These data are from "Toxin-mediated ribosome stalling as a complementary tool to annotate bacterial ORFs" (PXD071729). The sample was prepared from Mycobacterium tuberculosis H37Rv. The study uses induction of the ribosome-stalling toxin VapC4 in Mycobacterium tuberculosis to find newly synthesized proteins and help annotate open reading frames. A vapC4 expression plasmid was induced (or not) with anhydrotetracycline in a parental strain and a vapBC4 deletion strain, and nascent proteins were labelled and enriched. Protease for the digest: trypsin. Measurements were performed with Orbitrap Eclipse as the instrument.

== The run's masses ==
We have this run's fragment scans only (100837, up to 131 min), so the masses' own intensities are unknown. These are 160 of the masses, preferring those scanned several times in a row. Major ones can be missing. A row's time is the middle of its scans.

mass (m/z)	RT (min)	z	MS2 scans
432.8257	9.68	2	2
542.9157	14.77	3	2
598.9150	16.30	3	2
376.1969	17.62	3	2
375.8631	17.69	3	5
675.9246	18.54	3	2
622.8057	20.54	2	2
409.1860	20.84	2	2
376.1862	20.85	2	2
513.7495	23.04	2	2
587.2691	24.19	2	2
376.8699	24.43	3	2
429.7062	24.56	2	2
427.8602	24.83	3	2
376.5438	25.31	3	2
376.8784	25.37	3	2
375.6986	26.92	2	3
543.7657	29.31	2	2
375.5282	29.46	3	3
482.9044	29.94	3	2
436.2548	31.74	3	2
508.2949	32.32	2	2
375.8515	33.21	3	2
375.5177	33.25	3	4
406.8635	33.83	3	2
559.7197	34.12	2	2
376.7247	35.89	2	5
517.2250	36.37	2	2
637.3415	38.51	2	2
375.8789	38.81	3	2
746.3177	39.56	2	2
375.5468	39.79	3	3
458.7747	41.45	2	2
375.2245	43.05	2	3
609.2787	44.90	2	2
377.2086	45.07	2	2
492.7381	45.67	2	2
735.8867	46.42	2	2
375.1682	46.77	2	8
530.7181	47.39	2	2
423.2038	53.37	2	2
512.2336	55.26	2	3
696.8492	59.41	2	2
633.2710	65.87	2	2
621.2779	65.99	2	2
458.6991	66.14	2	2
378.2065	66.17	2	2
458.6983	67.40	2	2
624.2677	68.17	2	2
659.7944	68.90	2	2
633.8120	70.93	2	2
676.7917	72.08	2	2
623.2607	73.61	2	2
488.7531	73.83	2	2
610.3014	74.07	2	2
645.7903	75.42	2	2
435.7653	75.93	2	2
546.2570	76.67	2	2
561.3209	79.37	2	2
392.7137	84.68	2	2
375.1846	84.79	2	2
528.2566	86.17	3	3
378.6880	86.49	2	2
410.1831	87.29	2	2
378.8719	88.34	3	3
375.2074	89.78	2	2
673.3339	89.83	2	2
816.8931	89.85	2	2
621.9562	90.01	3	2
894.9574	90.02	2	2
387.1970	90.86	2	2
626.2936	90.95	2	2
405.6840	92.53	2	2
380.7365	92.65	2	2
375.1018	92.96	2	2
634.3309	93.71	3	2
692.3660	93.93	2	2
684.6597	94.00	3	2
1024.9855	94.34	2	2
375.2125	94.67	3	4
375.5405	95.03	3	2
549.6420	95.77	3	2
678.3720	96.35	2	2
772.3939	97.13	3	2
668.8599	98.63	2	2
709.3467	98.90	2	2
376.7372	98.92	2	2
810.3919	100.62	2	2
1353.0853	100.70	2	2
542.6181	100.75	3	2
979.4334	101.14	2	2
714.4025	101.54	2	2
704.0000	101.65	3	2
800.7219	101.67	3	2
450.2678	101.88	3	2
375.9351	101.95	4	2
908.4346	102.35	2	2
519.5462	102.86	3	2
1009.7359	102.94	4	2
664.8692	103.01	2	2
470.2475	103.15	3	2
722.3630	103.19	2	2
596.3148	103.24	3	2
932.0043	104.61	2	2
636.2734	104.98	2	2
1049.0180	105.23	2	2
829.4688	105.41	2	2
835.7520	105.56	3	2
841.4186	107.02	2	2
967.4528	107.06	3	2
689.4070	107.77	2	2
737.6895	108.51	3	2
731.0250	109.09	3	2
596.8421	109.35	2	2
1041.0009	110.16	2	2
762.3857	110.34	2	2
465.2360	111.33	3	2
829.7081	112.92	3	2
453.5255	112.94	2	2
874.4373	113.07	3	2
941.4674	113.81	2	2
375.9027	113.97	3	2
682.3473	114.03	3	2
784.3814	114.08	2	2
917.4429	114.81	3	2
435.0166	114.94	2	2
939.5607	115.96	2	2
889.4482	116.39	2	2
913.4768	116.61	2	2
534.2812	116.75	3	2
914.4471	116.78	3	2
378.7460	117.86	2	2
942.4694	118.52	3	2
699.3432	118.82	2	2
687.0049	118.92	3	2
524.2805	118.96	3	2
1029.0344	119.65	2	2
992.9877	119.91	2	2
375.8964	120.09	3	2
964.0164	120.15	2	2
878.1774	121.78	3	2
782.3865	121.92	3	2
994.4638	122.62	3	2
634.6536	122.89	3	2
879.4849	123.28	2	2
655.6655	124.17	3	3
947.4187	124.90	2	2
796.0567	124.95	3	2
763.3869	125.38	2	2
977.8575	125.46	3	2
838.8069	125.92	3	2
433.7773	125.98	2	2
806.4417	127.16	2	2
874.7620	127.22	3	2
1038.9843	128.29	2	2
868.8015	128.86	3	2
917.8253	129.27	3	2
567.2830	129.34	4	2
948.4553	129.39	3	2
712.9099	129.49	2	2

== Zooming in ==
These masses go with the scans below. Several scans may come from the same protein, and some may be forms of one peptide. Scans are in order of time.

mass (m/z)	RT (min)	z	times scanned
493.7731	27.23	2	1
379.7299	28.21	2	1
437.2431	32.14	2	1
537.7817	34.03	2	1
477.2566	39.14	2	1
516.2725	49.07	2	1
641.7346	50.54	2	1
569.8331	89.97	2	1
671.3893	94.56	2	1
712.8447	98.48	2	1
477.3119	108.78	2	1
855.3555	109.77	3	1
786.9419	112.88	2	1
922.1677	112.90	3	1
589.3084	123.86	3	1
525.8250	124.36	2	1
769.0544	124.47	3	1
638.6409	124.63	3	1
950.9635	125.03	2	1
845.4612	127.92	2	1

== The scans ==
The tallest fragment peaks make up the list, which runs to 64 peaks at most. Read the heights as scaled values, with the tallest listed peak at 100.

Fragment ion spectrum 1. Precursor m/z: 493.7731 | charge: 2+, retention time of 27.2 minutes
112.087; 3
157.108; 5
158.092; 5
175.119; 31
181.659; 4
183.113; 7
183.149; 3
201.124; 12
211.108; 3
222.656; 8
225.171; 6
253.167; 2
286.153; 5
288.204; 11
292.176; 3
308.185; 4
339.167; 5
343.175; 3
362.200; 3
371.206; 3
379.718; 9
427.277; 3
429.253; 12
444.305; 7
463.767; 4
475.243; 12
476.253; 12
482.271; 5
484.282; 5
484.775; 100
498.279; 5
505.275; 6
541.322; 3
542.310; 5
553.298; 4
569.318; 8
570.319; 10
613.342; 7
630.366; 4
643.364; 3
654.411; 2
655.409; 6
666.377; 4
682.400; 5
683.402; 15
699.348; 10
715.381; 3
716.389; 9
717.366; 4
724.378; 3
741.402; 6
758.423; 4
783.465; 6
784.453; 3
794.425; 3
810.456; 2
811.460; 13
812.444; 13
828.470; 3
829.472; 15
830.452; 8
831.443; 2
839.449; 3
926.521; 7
Assigned peaks:
y1 175.119
y5 505.275
y7 717.366
y8 830.452
b4 482.271
y1-H2O 157.108
y1-NH3 158.092
y7-H2O 699.348
b2-NH3 253.167
b8-H2O 794.425
p-H2O^2 484.775
immonium R-NH3 112.087
Leading candidate: RLPDAATSR, 98%
Likely also present: RINNALQR, 2+, precursor 492.79. Ions: b4 498.279, b5 569.318, b6 682.400, b7 810.456, y7 828.470

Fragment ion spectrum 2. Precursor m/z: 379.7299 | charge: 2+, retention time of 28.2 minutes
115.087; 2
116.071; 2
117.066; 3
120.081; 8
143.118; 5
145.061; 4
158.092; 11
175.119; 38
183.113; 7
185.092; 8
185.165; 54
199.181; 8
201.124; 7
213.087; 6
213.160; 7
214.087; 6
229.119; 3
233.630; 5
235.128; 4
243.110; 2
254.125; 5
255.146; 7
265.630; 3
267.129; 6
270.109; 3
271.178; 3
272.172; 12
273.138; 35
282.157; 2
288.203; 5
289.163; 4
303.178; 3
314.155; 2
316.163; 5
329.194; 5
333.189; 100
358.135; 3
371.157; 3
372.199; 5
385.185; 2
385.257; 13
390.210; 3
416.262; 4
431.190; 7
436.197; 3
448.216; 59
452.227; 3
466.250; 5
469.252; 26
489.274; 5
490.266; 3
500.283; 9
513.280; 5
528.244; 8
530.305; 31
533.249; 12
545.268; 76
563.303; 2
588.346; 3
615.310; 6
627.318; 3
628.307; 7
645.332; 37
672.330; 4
Assigned peaks:
y1 175.119
y3 333.189
y4 390.210
y5 489.274
y6 588.346
y1-NH3 158.092
y3-NH3 316.163
y4-H2O 372.199
a2 143.118
Leading candidate: AVVVGASR, 98%
Likely also present: SGDDIPR, 2+, precursor 380.19. Ions: b2 145.061, y2 272.172, y3 385.257, y4 500.283, y5 615.310, y6 672.330

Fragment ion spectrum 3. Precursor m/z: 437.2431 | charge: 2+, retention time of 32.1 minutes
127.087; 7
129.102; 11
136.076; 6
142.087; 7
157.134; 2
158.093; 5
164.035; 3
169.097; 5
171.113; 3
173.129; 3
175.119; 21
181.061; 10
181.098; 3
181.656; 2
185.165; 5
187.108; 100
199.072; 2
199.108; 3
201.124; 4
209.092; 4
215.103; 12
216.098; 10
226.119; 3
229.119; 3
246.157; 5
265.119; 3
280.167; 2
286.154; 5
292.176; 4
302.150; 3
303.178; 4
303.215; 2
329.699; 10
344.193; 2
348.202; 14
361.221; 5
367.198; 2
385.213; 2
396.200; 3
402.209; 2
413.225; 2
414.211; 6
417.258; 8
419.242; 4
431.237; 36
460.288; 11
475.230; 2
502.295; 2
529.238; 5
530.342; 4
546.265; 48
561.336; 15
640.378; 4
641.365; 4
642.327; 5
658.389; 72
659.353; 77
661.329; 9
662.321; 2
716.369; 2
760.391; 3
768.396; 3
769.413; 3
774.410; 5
Assigned peaks:
y1 175.119
y3 361.221
y4 460.288
y5 561.336
y6 658.389
y6^2 329.699
b2 216.098
y1-NH3 158.093
y3-NH3 344.193
y6-H2O 640.378
y6-NH3 641.365
y7-NH3^2 385.213
b2-NH3 199.072
Leading candidate: SQPTVSVR, 99%

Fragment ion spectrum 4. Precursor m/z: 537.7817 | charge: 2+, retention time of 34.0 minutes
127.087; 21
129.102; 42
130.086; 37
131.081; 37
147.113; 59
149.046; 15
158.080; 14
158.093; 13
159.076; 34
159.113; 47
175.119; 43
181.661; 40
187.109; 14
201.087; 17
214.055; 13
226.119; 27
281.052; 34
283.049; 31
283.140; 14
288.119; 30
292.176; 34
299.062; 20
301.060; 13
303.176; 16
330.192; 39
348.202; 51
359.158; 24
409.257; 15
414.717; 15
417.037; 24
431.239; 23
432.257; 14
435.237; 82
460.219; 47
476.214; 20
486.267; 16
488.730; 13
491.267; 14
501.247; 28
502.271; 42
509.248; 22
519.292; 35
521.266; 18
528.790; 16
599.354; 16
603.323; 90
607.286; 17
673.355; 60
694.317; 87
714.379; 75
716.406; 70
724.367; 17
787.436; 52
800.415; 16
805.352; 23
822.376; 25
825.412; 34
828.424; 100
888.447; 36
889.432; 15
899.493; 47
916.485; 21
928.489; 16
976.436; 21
Assigned peaks:
y1 175.119
y3 303.176
y4 431.239
y5 502.271
y6 603.323
y7 716.406
y8 787.436
y9 916.485
b2 159.076
b3 288.119
b4 359.158
y1-NH3 158.093
b9-H2O 825.412
a2 131.081
Leading candidate: SAEALTAQAGR, 99%
Likely also present: VGPQSGDPYR, 2+, precursor 538.26. Ions: y3 435.237, y5 607.286, y6 694.317, y7 822.376

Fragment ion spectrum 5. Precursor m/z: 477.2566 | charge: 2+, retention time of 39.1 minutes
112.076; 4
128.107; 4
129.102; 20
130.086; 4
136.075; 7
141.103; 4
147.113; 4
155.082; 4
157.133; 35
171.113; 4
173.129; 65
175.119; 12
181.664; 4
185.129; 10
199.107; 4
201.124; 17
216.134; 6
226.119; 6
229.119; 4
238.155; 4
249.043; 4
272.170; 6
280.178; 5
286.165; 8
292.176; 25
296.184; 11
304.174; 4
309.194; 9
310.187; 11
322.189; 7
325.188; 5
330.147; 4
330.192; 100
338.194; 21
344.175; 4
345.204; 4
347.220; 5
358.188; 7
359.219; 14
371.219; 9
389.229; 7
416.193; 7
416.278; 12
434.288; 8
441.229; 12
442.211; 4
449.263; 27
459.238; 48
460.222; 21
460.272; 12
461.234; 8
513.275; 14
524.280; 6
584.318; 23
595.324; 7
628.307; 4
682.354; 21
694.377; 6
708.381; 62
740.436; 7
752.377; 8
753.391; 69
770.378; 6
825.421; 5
Assigned peaks:
y1 175.119
y4 524.280
y5 595.324
y6 682.354
y7 753.391
b2 201.124
a2 173.129
immonium Y 136.075
Leading candidate: TVASAYSVR, 99%

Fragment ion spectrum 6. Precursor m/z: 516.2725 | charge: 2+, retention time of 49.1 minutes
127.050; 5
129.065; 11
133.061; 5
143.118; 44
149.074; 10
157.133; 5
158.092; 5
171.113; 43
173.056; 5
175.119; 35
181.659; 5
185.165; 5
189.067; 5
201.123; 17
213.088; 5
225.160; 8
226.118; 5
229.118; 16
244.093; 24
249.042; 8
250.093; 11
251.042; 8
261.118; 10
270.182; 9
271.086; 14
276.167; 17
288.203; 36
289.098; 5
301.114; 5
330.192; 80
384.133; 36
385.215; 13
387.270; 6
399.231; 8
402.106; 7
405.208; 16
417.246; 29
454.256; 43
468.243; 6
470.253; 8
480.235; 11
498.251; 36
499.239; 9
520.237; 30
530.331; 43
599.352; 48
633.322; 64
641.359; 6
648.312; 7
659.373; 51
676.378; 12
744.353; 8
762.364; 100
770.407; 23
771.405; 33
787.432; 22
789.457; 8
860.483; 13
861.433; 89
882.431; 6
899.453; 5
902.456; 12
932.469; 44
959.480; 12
Assigned peaks:
y1 175.119
y2 276.167
y3 405.208
y4 520.237
y5 633.322
y6 762.364
y7 861.433
y8 932.469
b2 171.113
b3 270.182
y1-NH3 158.092
y6-H2O 744.353
a2 143.118
Leading candidate: VAVELDETR, 99%
Likely also present: AGDQELELR, 2+, precursor 515.76. Ions: b2 129.065, b3 244.093, y2 288.203, y3 417.246, y4 530.331, y5 659.373, y6 787.432, y7 902.456, y8 959.480

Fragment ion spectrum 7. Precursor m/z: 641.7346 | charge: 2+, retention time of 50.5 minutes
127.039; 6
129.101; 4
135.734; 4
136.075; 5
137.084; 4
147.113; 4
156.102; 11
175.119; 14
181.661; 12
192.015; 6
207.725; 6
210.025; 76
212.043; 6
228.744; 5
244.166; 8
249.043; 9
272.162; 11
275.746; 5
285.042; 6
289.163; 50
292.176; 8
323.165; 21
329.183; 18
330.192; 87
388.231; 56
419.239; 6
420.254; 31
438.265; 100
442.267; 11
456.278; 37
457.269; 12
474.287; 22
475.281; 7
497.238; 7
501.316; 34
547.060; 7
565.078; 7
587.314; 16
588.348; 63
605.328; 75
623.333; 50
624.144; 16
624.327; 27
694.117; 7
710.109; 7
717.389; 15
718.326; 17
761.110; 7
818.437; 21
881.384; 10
Assigned peaks: nothing assigned
Leading candidate: unassigned

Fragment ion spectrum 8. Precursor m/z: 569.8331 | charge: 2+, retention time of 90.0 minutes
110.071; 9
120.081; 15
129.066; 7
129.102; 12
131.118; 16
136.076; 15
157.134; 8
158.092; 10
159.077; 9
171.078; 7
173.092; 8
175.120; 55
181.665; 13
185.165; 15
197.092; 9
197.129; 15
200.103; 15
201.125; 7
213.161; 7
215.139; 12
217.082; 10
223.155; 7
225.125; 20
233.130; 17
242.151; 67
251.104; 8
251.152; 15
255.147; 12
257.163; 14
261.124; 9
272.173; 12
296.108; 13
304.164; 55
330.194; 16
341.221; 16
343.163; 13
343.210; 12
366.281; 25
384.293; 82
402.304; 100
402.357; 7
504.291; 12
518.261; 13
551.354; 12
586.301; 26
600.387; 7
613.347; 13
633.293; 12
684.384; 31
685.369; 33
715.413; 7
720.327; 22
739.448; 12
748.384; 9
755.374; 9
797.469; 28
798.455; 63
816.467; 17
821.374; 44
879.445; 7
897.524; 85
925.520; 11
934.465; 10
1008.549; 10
Assigned peaks:
y1 175.120
y2 272.173
y3 343.210
y5 586.301
y6 685.369
y7 798.455
y8 897.524
b2 242.151
b3 341.221
y1-NH3 158.092
y2-NH3 255.147
y9-NH3 1008.549
y9-H2O^2 504.291
b2-NH3 225.125
int VNE 343.163
Leading candidate: LQVLVNEAPR, 99%
Likely also present: TDAEAATLITSDVDER, 3+, precursor 569.61. Ions: b2 217.082, y2 304.164, y4 518.261, y5 633.293, y6 720.327, y7 821.374

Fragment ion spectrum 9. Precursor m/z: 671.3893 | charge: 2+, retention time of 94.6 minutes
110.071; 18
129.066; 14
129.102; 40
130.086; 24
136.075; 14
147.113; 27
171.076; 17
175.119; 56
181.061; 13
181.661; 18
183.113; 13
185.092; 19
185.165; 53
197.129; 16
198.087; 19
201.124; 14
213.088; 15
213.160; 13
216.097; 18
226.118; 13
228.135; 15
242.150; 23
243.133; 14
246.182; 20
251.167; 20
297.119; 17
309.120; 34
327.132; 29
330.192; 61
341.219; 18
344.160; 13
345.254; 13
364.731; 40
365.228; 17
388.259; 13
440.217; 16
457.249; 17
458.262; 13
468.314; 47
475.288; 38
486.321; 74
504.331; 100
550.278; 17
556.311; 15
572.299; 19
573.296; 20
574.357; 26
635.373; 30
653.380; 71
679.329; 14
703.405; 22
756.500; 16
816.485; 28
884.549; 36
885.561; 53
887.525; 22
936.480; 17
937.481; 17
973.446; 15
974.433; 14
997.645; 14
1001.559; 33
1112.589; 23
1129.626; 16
Assigned peaks:
y1 147.113
y3 388.259
y4 475.288
y5 574.357
y6 703.405
y7 816.485
y8 887.525
y9 1001.559
y10 1129.626
b2 213.160
b3 341.219
y1-H2O 129.102
y1-NH3 130.086
y4-NH3 458.262
y10-NH3 1112.589
y10-H2O^2 556.311
a2 185.165
Leading candidate: VIQNALEVSQLK, 99%

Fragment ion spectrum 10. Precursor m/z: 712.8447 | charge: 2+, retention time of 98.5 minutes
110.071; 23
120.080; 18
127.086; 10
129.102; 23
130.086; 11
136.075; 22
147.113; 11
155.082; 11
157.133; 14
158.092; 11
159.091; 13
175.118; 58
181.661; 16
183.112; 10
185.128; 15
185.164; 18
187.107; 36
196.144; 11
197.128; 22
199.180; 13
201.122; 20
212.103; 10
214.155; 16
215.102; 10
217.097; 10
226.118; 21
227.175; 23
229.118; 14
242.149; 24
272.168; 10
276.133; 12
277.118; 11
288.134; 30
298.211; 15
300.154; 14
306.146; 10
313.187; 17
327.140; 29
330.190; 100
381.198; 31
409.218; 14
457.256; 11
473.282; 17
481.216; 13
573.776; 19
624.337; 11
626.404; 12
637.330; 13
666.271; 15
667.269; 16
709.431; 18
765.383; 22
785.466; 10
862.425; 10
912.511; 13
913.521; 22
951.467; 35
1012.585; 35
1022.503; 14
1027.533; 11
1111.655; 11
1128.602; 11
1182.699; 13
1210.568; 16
Assigned peaks:
y1 175.118
y3 409.218
y5 637.330
y6 765.383
y7 951.467
y8 1022.503
b2 215.102
y1-NH3 158.092
a2 187.107
int LDA 300.154
immonium Y 136.075
immonium W 159.091
Leading candidate: DVSTAWQLDAYR, 99%

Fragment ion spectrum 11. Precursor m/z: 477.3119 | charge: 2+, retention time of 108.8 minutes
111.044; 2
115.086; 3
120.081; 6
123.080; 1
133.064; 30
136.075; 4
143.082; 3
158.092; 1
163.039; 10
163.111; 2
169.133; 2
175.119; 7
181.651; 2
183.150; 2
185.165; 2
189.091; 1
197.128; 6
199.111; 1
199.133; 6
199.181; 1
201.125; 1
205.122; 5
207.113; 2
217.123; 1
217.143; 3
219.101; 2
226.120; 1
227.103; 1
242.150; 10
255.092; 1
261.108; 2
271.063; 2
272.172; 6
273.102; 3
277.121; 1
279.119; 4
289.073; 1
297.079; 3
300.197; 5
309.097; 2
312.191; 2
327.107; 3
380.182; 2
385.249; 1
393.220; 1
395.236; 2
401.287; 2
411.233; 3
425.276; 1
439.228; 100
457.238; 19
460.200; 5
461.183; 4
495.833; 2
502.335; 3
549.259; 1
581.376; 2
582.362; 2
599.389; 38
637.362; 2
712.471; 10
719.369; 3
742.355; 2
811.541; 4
Assigned peaks:
y1 175.119
y3 401.287
y4 502.335
y5 599.389
y5^2 300.197
y6 712.471
y7 811.541
b2 143.082
b3 242.150
y1-NH3 158.092
y5-H2O 581.376
y5-NH3 582.362
a2 115.086
int LPT 312.191
int LPTL 425.276
Leading candidate: AAVLPTLIR, 99%

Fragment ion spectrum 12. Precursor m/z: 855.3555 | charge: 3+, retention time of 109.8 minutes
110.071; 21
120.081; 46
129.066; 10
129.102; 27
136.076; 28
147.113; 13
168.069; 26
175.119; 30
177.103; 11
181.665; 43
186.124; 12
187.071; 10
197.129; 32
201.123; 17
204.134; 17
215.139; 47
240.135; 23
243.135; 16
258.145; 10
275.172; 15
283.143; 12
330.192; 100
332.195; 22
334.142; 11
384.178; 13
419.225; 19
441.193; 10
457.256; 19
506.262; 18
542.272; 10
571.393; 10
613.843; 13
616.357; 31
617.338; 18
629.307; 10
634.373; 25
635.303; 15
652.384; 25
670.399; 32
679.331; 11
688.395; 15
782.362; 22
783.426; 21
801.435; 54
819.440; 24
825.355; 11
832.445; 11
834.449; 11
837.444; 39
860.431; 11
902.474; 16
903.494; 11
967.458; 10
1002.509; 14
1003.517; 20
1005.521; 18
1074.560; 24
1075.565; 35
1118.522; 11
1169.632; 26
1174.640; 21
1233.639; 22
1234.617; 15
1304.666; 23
Assigned peaks: nothing assigned
Leading candidate: no confident match

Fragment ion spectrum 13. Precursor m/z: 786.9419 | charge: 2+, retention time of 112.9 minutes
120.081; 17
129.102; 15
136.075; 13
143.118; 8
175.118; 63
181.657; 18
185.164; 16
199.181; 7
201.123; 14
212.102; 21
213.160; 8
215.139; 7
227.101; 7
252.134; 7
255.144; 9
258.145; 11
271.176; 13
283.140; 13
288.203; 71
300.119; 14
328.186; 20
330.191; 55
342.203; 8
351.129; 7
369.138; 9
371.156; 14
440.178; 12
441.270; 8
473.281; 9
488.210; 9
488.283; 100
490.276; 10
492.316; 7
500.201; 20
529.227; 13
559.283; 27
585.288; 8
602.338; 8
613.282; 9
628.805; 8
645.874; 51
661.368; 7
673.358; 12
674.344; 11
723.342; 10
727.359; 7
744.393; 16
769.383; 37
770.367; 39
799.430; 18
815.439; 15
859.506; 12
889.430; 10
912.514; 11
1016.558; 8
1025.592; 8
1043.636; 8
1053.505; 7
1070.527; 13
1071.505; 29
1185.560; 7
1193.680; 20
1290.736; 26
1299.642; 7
Assigned peaks:
y1 175.118
y7 799.430
y8 912.514
y9 1025.592
y11 1193.680
y12 1290.736
y12^2 645.874
b3 212.102
b4 283.140
b8 661.368
a4 255.144
int IVE 342.203
int PPALI 492.316
Leading candidate: PGGAPPALIVELPGER, 90%

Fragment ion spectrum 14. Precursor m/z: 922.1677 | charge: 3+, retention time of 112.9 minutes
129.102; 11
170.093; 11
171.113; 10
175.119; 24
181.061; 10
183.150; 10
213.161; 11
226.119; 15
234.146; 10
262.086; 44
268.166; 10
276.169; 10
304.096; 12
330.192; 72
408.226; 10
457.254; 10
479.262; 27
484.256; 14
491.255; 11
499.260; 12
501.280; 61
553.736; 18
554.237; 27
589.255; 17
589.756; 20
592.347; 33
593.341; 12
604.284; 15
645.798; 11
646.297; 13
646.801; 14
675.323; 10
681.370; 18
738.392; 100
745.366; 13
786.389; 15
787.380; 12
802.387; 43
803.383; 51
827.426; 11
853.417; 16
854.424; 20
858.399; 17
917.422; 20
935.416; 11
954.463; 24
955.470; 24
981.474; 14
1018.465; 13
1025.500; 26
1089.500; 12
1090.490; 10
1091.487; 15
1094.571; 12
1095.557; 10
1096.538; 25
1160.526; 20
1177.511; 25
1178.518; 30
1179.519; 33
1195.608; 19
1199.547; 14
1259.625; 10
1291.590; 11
Assigned peaks:
y2 234.146
b8 827.426
b10 981.474
b11 1094.571
y1-H2O 129.102
a2 183.150
Leading candidate: PITSTTPEPGIVAVTVDYPPVNAIPSK as its M+1 isotope, 25% or VDPAAARDALGGTPLTVRIGYGRPNAR, 20% or something unlisted, 55%
The evidence is split between these peptides.

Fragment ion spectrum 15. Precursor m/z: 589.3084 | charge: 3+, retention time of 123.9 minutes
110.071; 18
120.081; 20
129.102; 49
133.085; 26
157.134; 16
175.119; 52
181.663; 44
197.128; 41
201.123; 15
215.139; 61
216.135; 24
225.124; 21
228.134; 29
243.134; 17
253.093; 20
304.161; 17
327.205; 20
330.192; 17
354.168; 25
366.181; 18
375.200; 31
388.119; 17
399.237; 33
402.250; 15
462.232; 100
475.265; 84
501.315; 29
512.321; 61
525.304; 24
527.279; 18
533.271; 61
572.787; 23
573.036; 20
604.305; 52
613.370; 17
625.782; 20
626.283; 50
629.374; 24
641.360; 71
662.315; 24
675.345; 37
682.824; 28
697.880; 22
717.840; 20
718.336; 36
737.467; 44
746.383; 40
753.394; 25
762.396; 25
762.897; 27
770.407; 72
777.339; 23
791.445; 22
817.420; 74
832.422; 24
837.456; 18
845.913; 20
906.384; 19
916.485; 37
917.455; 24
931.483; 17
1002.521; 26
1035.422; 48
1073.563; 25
Assigned peaks:
y1 175.119
y5 475.265
y6 604.305
y7 675.345
y8 746.383
y9 817.420
y10 916.485
y11^2 527.279
y14^2 697.880
y15^2 762.396
b2 243.134
y15-H2O^2 753.394
b2-H2O 225.124
b3-H2O 354.168
b7-H2O 832.422
b8-H2O 931.483
b9-H2O 1002.521
b10-H2O 1073.563
a2 215.139
int LDH 366.181
immonium H 110.071
y15^2 M+1 762.897
Leading candidate: ELELLDHVAAAEGATAR, 99%
Likely also present: RLEIEEM(ox)ALSKEEDEASAER, 4+, precursor 588.53. Ions: y2 304.161, y3 375.200, b3 399.237, y4 462.232, b4 512.321, y5 533.271, b5 641.360, y6 662.315, b6 770.407, y7 777.339, y8 906.384, y9 1035.422

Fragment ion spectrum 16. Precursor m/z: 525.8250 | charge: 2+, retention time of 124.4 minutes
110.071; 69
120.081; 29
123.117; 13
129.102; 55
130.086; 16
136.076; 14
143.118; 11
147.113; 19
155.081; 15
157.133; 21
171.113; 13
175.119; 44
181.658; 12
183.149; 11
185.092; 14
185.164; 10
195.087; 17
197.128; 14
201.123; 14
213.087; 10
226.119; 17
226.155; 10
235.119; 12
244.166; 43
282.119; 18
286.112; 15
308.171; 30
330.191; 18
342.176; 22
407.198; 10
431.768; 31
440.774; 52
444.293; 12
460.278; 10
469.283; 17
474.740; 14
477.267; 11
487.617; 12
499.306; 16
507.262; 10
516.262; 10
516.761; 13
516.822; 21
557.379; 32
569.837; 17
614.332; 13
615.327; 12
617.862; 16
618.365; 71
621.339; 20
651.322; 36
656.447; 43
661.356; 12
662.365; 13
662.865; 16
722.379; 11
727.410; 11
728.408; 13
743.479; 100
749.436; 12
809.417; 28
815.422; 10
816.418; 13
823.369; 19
Assigned peaks:
y1 175.119
y4 444.293
y5 557.379
y6 656.447
y7 743.479
y8^2 440.774
y9^2 469.283
b2 171.113
b3 308.171
y8-H2O^2 431.768
y9-H2O^2 460.278
a2 143.118
p-H2O^2 516.822
int GHS 282.119
immonium H 110.071
Leading candidate: LGHSVLAVVR, 99%

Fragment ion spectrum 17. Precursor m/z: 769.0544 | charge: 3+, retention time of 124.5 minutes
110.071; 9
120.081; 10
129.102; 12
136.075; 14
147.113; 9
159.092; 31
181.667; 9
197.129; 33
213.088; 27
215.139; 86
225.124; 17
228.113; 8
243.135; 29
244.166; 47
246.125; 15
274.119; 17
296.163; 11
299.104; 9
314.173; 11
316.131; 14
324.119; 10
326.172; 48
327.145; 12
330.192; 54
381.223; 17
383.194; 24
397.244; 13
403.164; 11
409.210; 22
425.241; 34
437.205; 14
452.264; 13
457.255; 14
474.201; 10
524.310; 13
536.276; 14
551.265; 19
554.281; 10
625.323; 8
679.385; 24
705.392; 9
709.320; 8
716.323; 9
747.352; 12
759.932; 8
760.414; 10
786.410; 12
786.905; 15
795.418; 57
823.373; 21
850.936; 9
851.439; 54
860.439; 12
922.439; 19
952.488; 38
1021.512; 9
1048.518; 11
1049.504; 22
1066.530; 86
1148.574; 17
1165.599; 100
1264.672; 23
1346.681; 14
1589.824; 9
Assigned peaks:
y1 147.113
y2 244.166
y3 381.223
y4 452.264
y6 679.385
y8 851.439
y9 952.488
y10 1066.530
y11 1165.599
y12 1264.672
y15 1589.824
y15^2 795.418
b2 243.135
b3 314.173
b6 716.323
y1-H2O 129.102
y10-H2O 1048.518
y10-NH3 1049.504
y11-NH3 1148.574
y15-H2O^2 786.410
y15-NH3^2 786.905
y16-H2O^2 850.936
b2-H2O 225.124
b3-H2O 296.163
b4-H2O 383.194
a2 215.139
int PD 213.088
int SW-CO 246.125
int SW 274.119
int WE 316.131
int PDL 326.172
int SWE 403.164
int PDLV 425.241
int ASWE 474.201
int PDLVV 524.310
immonium H 110.071
immonium W 159.092
Leading candidate: ELASWEPDLVVNTGDNLAHPK, 99%

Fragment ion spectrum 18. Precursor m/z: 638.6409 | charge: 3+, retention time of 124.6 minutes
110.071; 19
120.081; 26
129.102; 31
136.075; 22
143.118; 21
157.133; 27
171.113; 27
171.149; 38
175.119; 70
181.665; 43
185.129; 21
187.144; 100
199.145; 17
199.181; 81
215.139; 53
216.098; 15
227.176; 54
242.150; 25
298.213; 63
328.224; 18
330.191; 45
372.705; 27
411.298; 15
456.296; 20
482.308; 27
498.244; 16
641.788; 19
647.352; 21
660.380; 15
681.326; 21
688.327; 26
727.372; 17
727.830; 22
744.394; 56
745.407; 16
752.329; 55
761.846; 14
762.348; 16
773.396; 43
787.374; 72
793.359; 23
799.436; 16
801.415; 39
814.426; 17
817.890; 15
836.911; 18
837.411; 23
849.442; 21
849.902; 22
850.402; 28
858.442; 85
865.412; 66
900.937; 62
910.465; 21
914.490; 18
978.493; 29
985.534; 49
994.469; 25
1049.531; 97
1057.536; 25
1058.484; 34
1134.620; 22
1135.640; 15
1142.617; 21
Assigned peaks:
y1 175.119
y4 498.244
y9 1058.484
y11^2 641.788
y13^2 727.830
y14^2 793.359
y15^2 849.902
b2 215.139
b3 328.224
y15-CH4SO^2 817.890
a2 187.144
immonium H 110.071
y15^2 M+1 850.402
Leading candidate: TLIMATHSPSM(ox)TQHADR as its M+1 isotope, 85% or something unlisted, 15%

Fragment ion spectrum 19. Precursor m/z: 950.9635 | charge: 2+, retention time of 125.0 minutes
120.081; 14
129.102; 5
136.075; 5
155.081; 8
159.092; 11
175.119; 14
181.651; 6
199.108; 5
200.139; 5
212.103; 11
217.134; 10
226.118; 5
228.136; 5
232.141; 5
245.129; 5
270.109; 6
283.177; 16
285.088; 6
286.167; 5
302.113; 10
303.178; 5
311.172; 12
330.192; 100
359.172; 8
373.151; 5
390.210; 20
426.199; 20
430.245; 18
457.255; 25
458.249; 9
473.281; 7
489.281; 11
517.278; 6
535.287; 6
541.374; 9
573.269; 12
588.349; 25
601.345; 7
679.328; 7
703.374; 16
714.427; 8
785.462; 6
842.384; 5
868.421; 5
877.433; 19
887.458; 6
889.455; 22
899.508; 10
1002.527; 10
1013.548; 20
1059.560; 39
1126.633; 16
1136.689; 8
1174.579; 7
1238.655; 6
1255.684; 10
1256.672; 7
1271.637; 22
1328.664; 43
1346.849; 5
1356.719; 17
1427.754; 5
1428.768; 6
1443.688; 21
Assigned peaks:
y1 175.119
y2 232.141
y3 303.178
y4 390.210
y5 489.281
y6 588.349
y7 703.374
y8 889.455
y9 1002.527
y10 1059.560
y11 1174.579
y12 1271.637
y13 1328.664
y14 1443.688
y18^2 877.433
b2 245.129
b4 359.172
b6 573.269
y18-H2O^2 868.421
a2 217.134
int PG 155.081
int PGG 212.103
int DGP 270.109
int PGGV 311.172
int PGGVD 426.199
immonium F 120.081
immonium W 159.092
Leading candidate: FPGGVDGPDGLWDVVSAGR, 99%
Likely also present: WDATATELNNALQNLAR, 2+, precursor 950.98. Ions: b2 302.113, b3 373.151, y4 473.281, y5 601.345, y6 714.427, y7 785.462, y8 899.508, y9 1013.548, y10 1126.633, y11 1255.684, y12 1356.719, y13 1427.754

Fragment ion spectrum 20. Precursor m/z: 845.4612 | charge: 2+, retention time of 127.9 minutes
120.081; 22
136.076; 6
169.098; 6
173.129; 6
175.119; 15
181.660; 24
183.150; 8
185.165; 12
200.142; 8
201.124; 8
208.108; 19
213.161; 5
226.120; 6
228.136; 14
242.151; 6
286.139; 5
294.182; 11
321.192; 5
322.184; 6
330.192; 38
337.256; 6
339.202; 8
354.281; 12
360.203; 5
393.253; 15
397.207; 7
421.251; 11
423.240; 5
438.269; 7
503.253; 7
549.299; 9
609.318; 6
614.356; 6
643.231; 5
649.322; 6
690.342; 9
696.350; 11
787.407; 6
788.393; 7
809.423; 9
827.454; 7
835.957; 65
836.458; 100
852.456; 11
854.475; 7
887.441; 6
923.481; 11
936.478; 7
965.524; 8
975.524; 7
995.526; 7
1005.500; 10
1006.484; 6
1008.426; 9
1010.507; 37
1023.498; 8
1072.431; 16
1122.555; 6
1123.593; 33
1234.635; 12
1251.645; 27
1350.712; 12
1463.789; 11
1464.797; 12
Assigned peaks:
y1 175.119
y2 322.184
y3 423.240
y4 609.318
y5 696.350
y6 809.423
y7 923.481
y8 1010.507
y9 1123.593
y10 1251.645
y11 1350.712
y12 1463.789
b2 226.120
b3 339.202
b4 438.269
y10-NH3 1234.635
b2-H2O 208.108
b3-H2O 321.192
b4-NH3 421.251
b5-NH3 549.299
p-H2O^2 835.957
p-NH3^2 836.458
int LS-CO 173.129
int IV-CO 185.165
int LS 201.124
int IV 213.161
int VQ 228.136
int QL 242.151
immonium F 120.081
y12 M+1 1464.797
Leading candidate: QPIVQLSNLSWTFR as its M+1 isotope, 99%

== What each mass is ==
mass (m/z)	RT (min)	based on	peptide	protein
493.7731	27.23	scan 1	RLPDAATSR	DNA ligase D polymerase domain-containing protein (P95226)
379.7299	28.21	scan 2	AVVVGASR	Type I polyketide synthase (A0ABD4PX19)
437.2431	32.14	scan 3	SQPTVSVR	Conserved protein (I6X827)
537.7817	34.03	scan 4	SAEALTAQAGR	Type I polyketide synthase (A0ABD4PX19)
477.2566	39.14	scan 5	TVASAYSVR	DNA ligase D polymerase domain-containing protein (P95226)
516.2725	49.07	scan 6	VAVELDETR	Type I polyketide synthase (A0ABD4PX19)
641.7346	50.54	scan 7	unknown	-
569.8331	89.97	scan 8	LQVLVNEAPR	Conserved protein (O53260)
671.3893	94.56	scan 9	VIQNALEVSQLK	Rv0487
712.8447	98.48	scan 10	DVSTAWQLDAYR	guaB3
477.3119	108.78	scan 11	AAVLPTLIR	Conserved protein (I6X827)
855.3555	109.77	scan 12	unknown	-
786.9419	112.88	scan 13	PGGAPPALIVELPGER	Rv0487
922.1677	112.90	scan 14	PITSTTPEPGIVAVTVDYPPVNAIPSK as its M+1 isotope (only a guess)	echA20, if the peptide is right
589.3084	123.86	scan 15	ELELLDHVAAAEGATAR	Conserved protein (O53260)
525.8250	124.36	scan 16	LGHSVLAVVR	Type I polyketide synthase (A0ABD4PX19)
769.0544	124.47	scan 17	ELASWEPDLVVNTGDNLAHPK	Conserved protein (I6X827)
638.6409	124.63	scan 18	TLIMATHSPSM(ox)TQHADR as its M+1 isotope	Rv0986
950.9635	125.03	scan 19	FPGGVDGPDGLWDVVSAGR	Type I polyketide synthase (A0ABD4PX19)
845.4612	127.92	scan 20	QPIVQLSNLSWTFR as its M+1 isotope	Rv0986

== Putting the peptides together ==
- Scans 1 and 5: 2 peptides of DNA ligase D polymerase domain-containing protein (Rv0269c, P95226). These scans cover residues 211-219 and 240-248 of its 397 residues.
- Scans 2, 4, 6, 16 and 19: 5 peptides of Type I polyketide synthase (J8J21_07430, A0ABD4PX19). These scans cover residues 20-28, 51-69, 290-299, 497-507 and 537-544 of its 2107 residues.
- Scans 3, 11 and 17: 3 peptides of Conserved protein (Rv3683, I6X827). These scans cover residues 2-10, 74-94 and 312-319 of its 319 residues.
- Scans 8 and 15: 2 peptides of Conserved protein (Rv3013, O53260). These scans cover residues 88-114 of its 218 residues.
- Scans 9 and 13: 2 peptides of Uncharacterized protein Rv0487 (Rv0487, P9WKU9). These scans cover residues 11-22 and 29-44 of its 183 residues.
- Scans 18 and 20: 2 peptides of Uncharacterized ABC transporter ATP-binding protein Rv0986 (Rv0986, P9WQK1). These scans cover residues 4-17 and 199-215 of its 248 residues.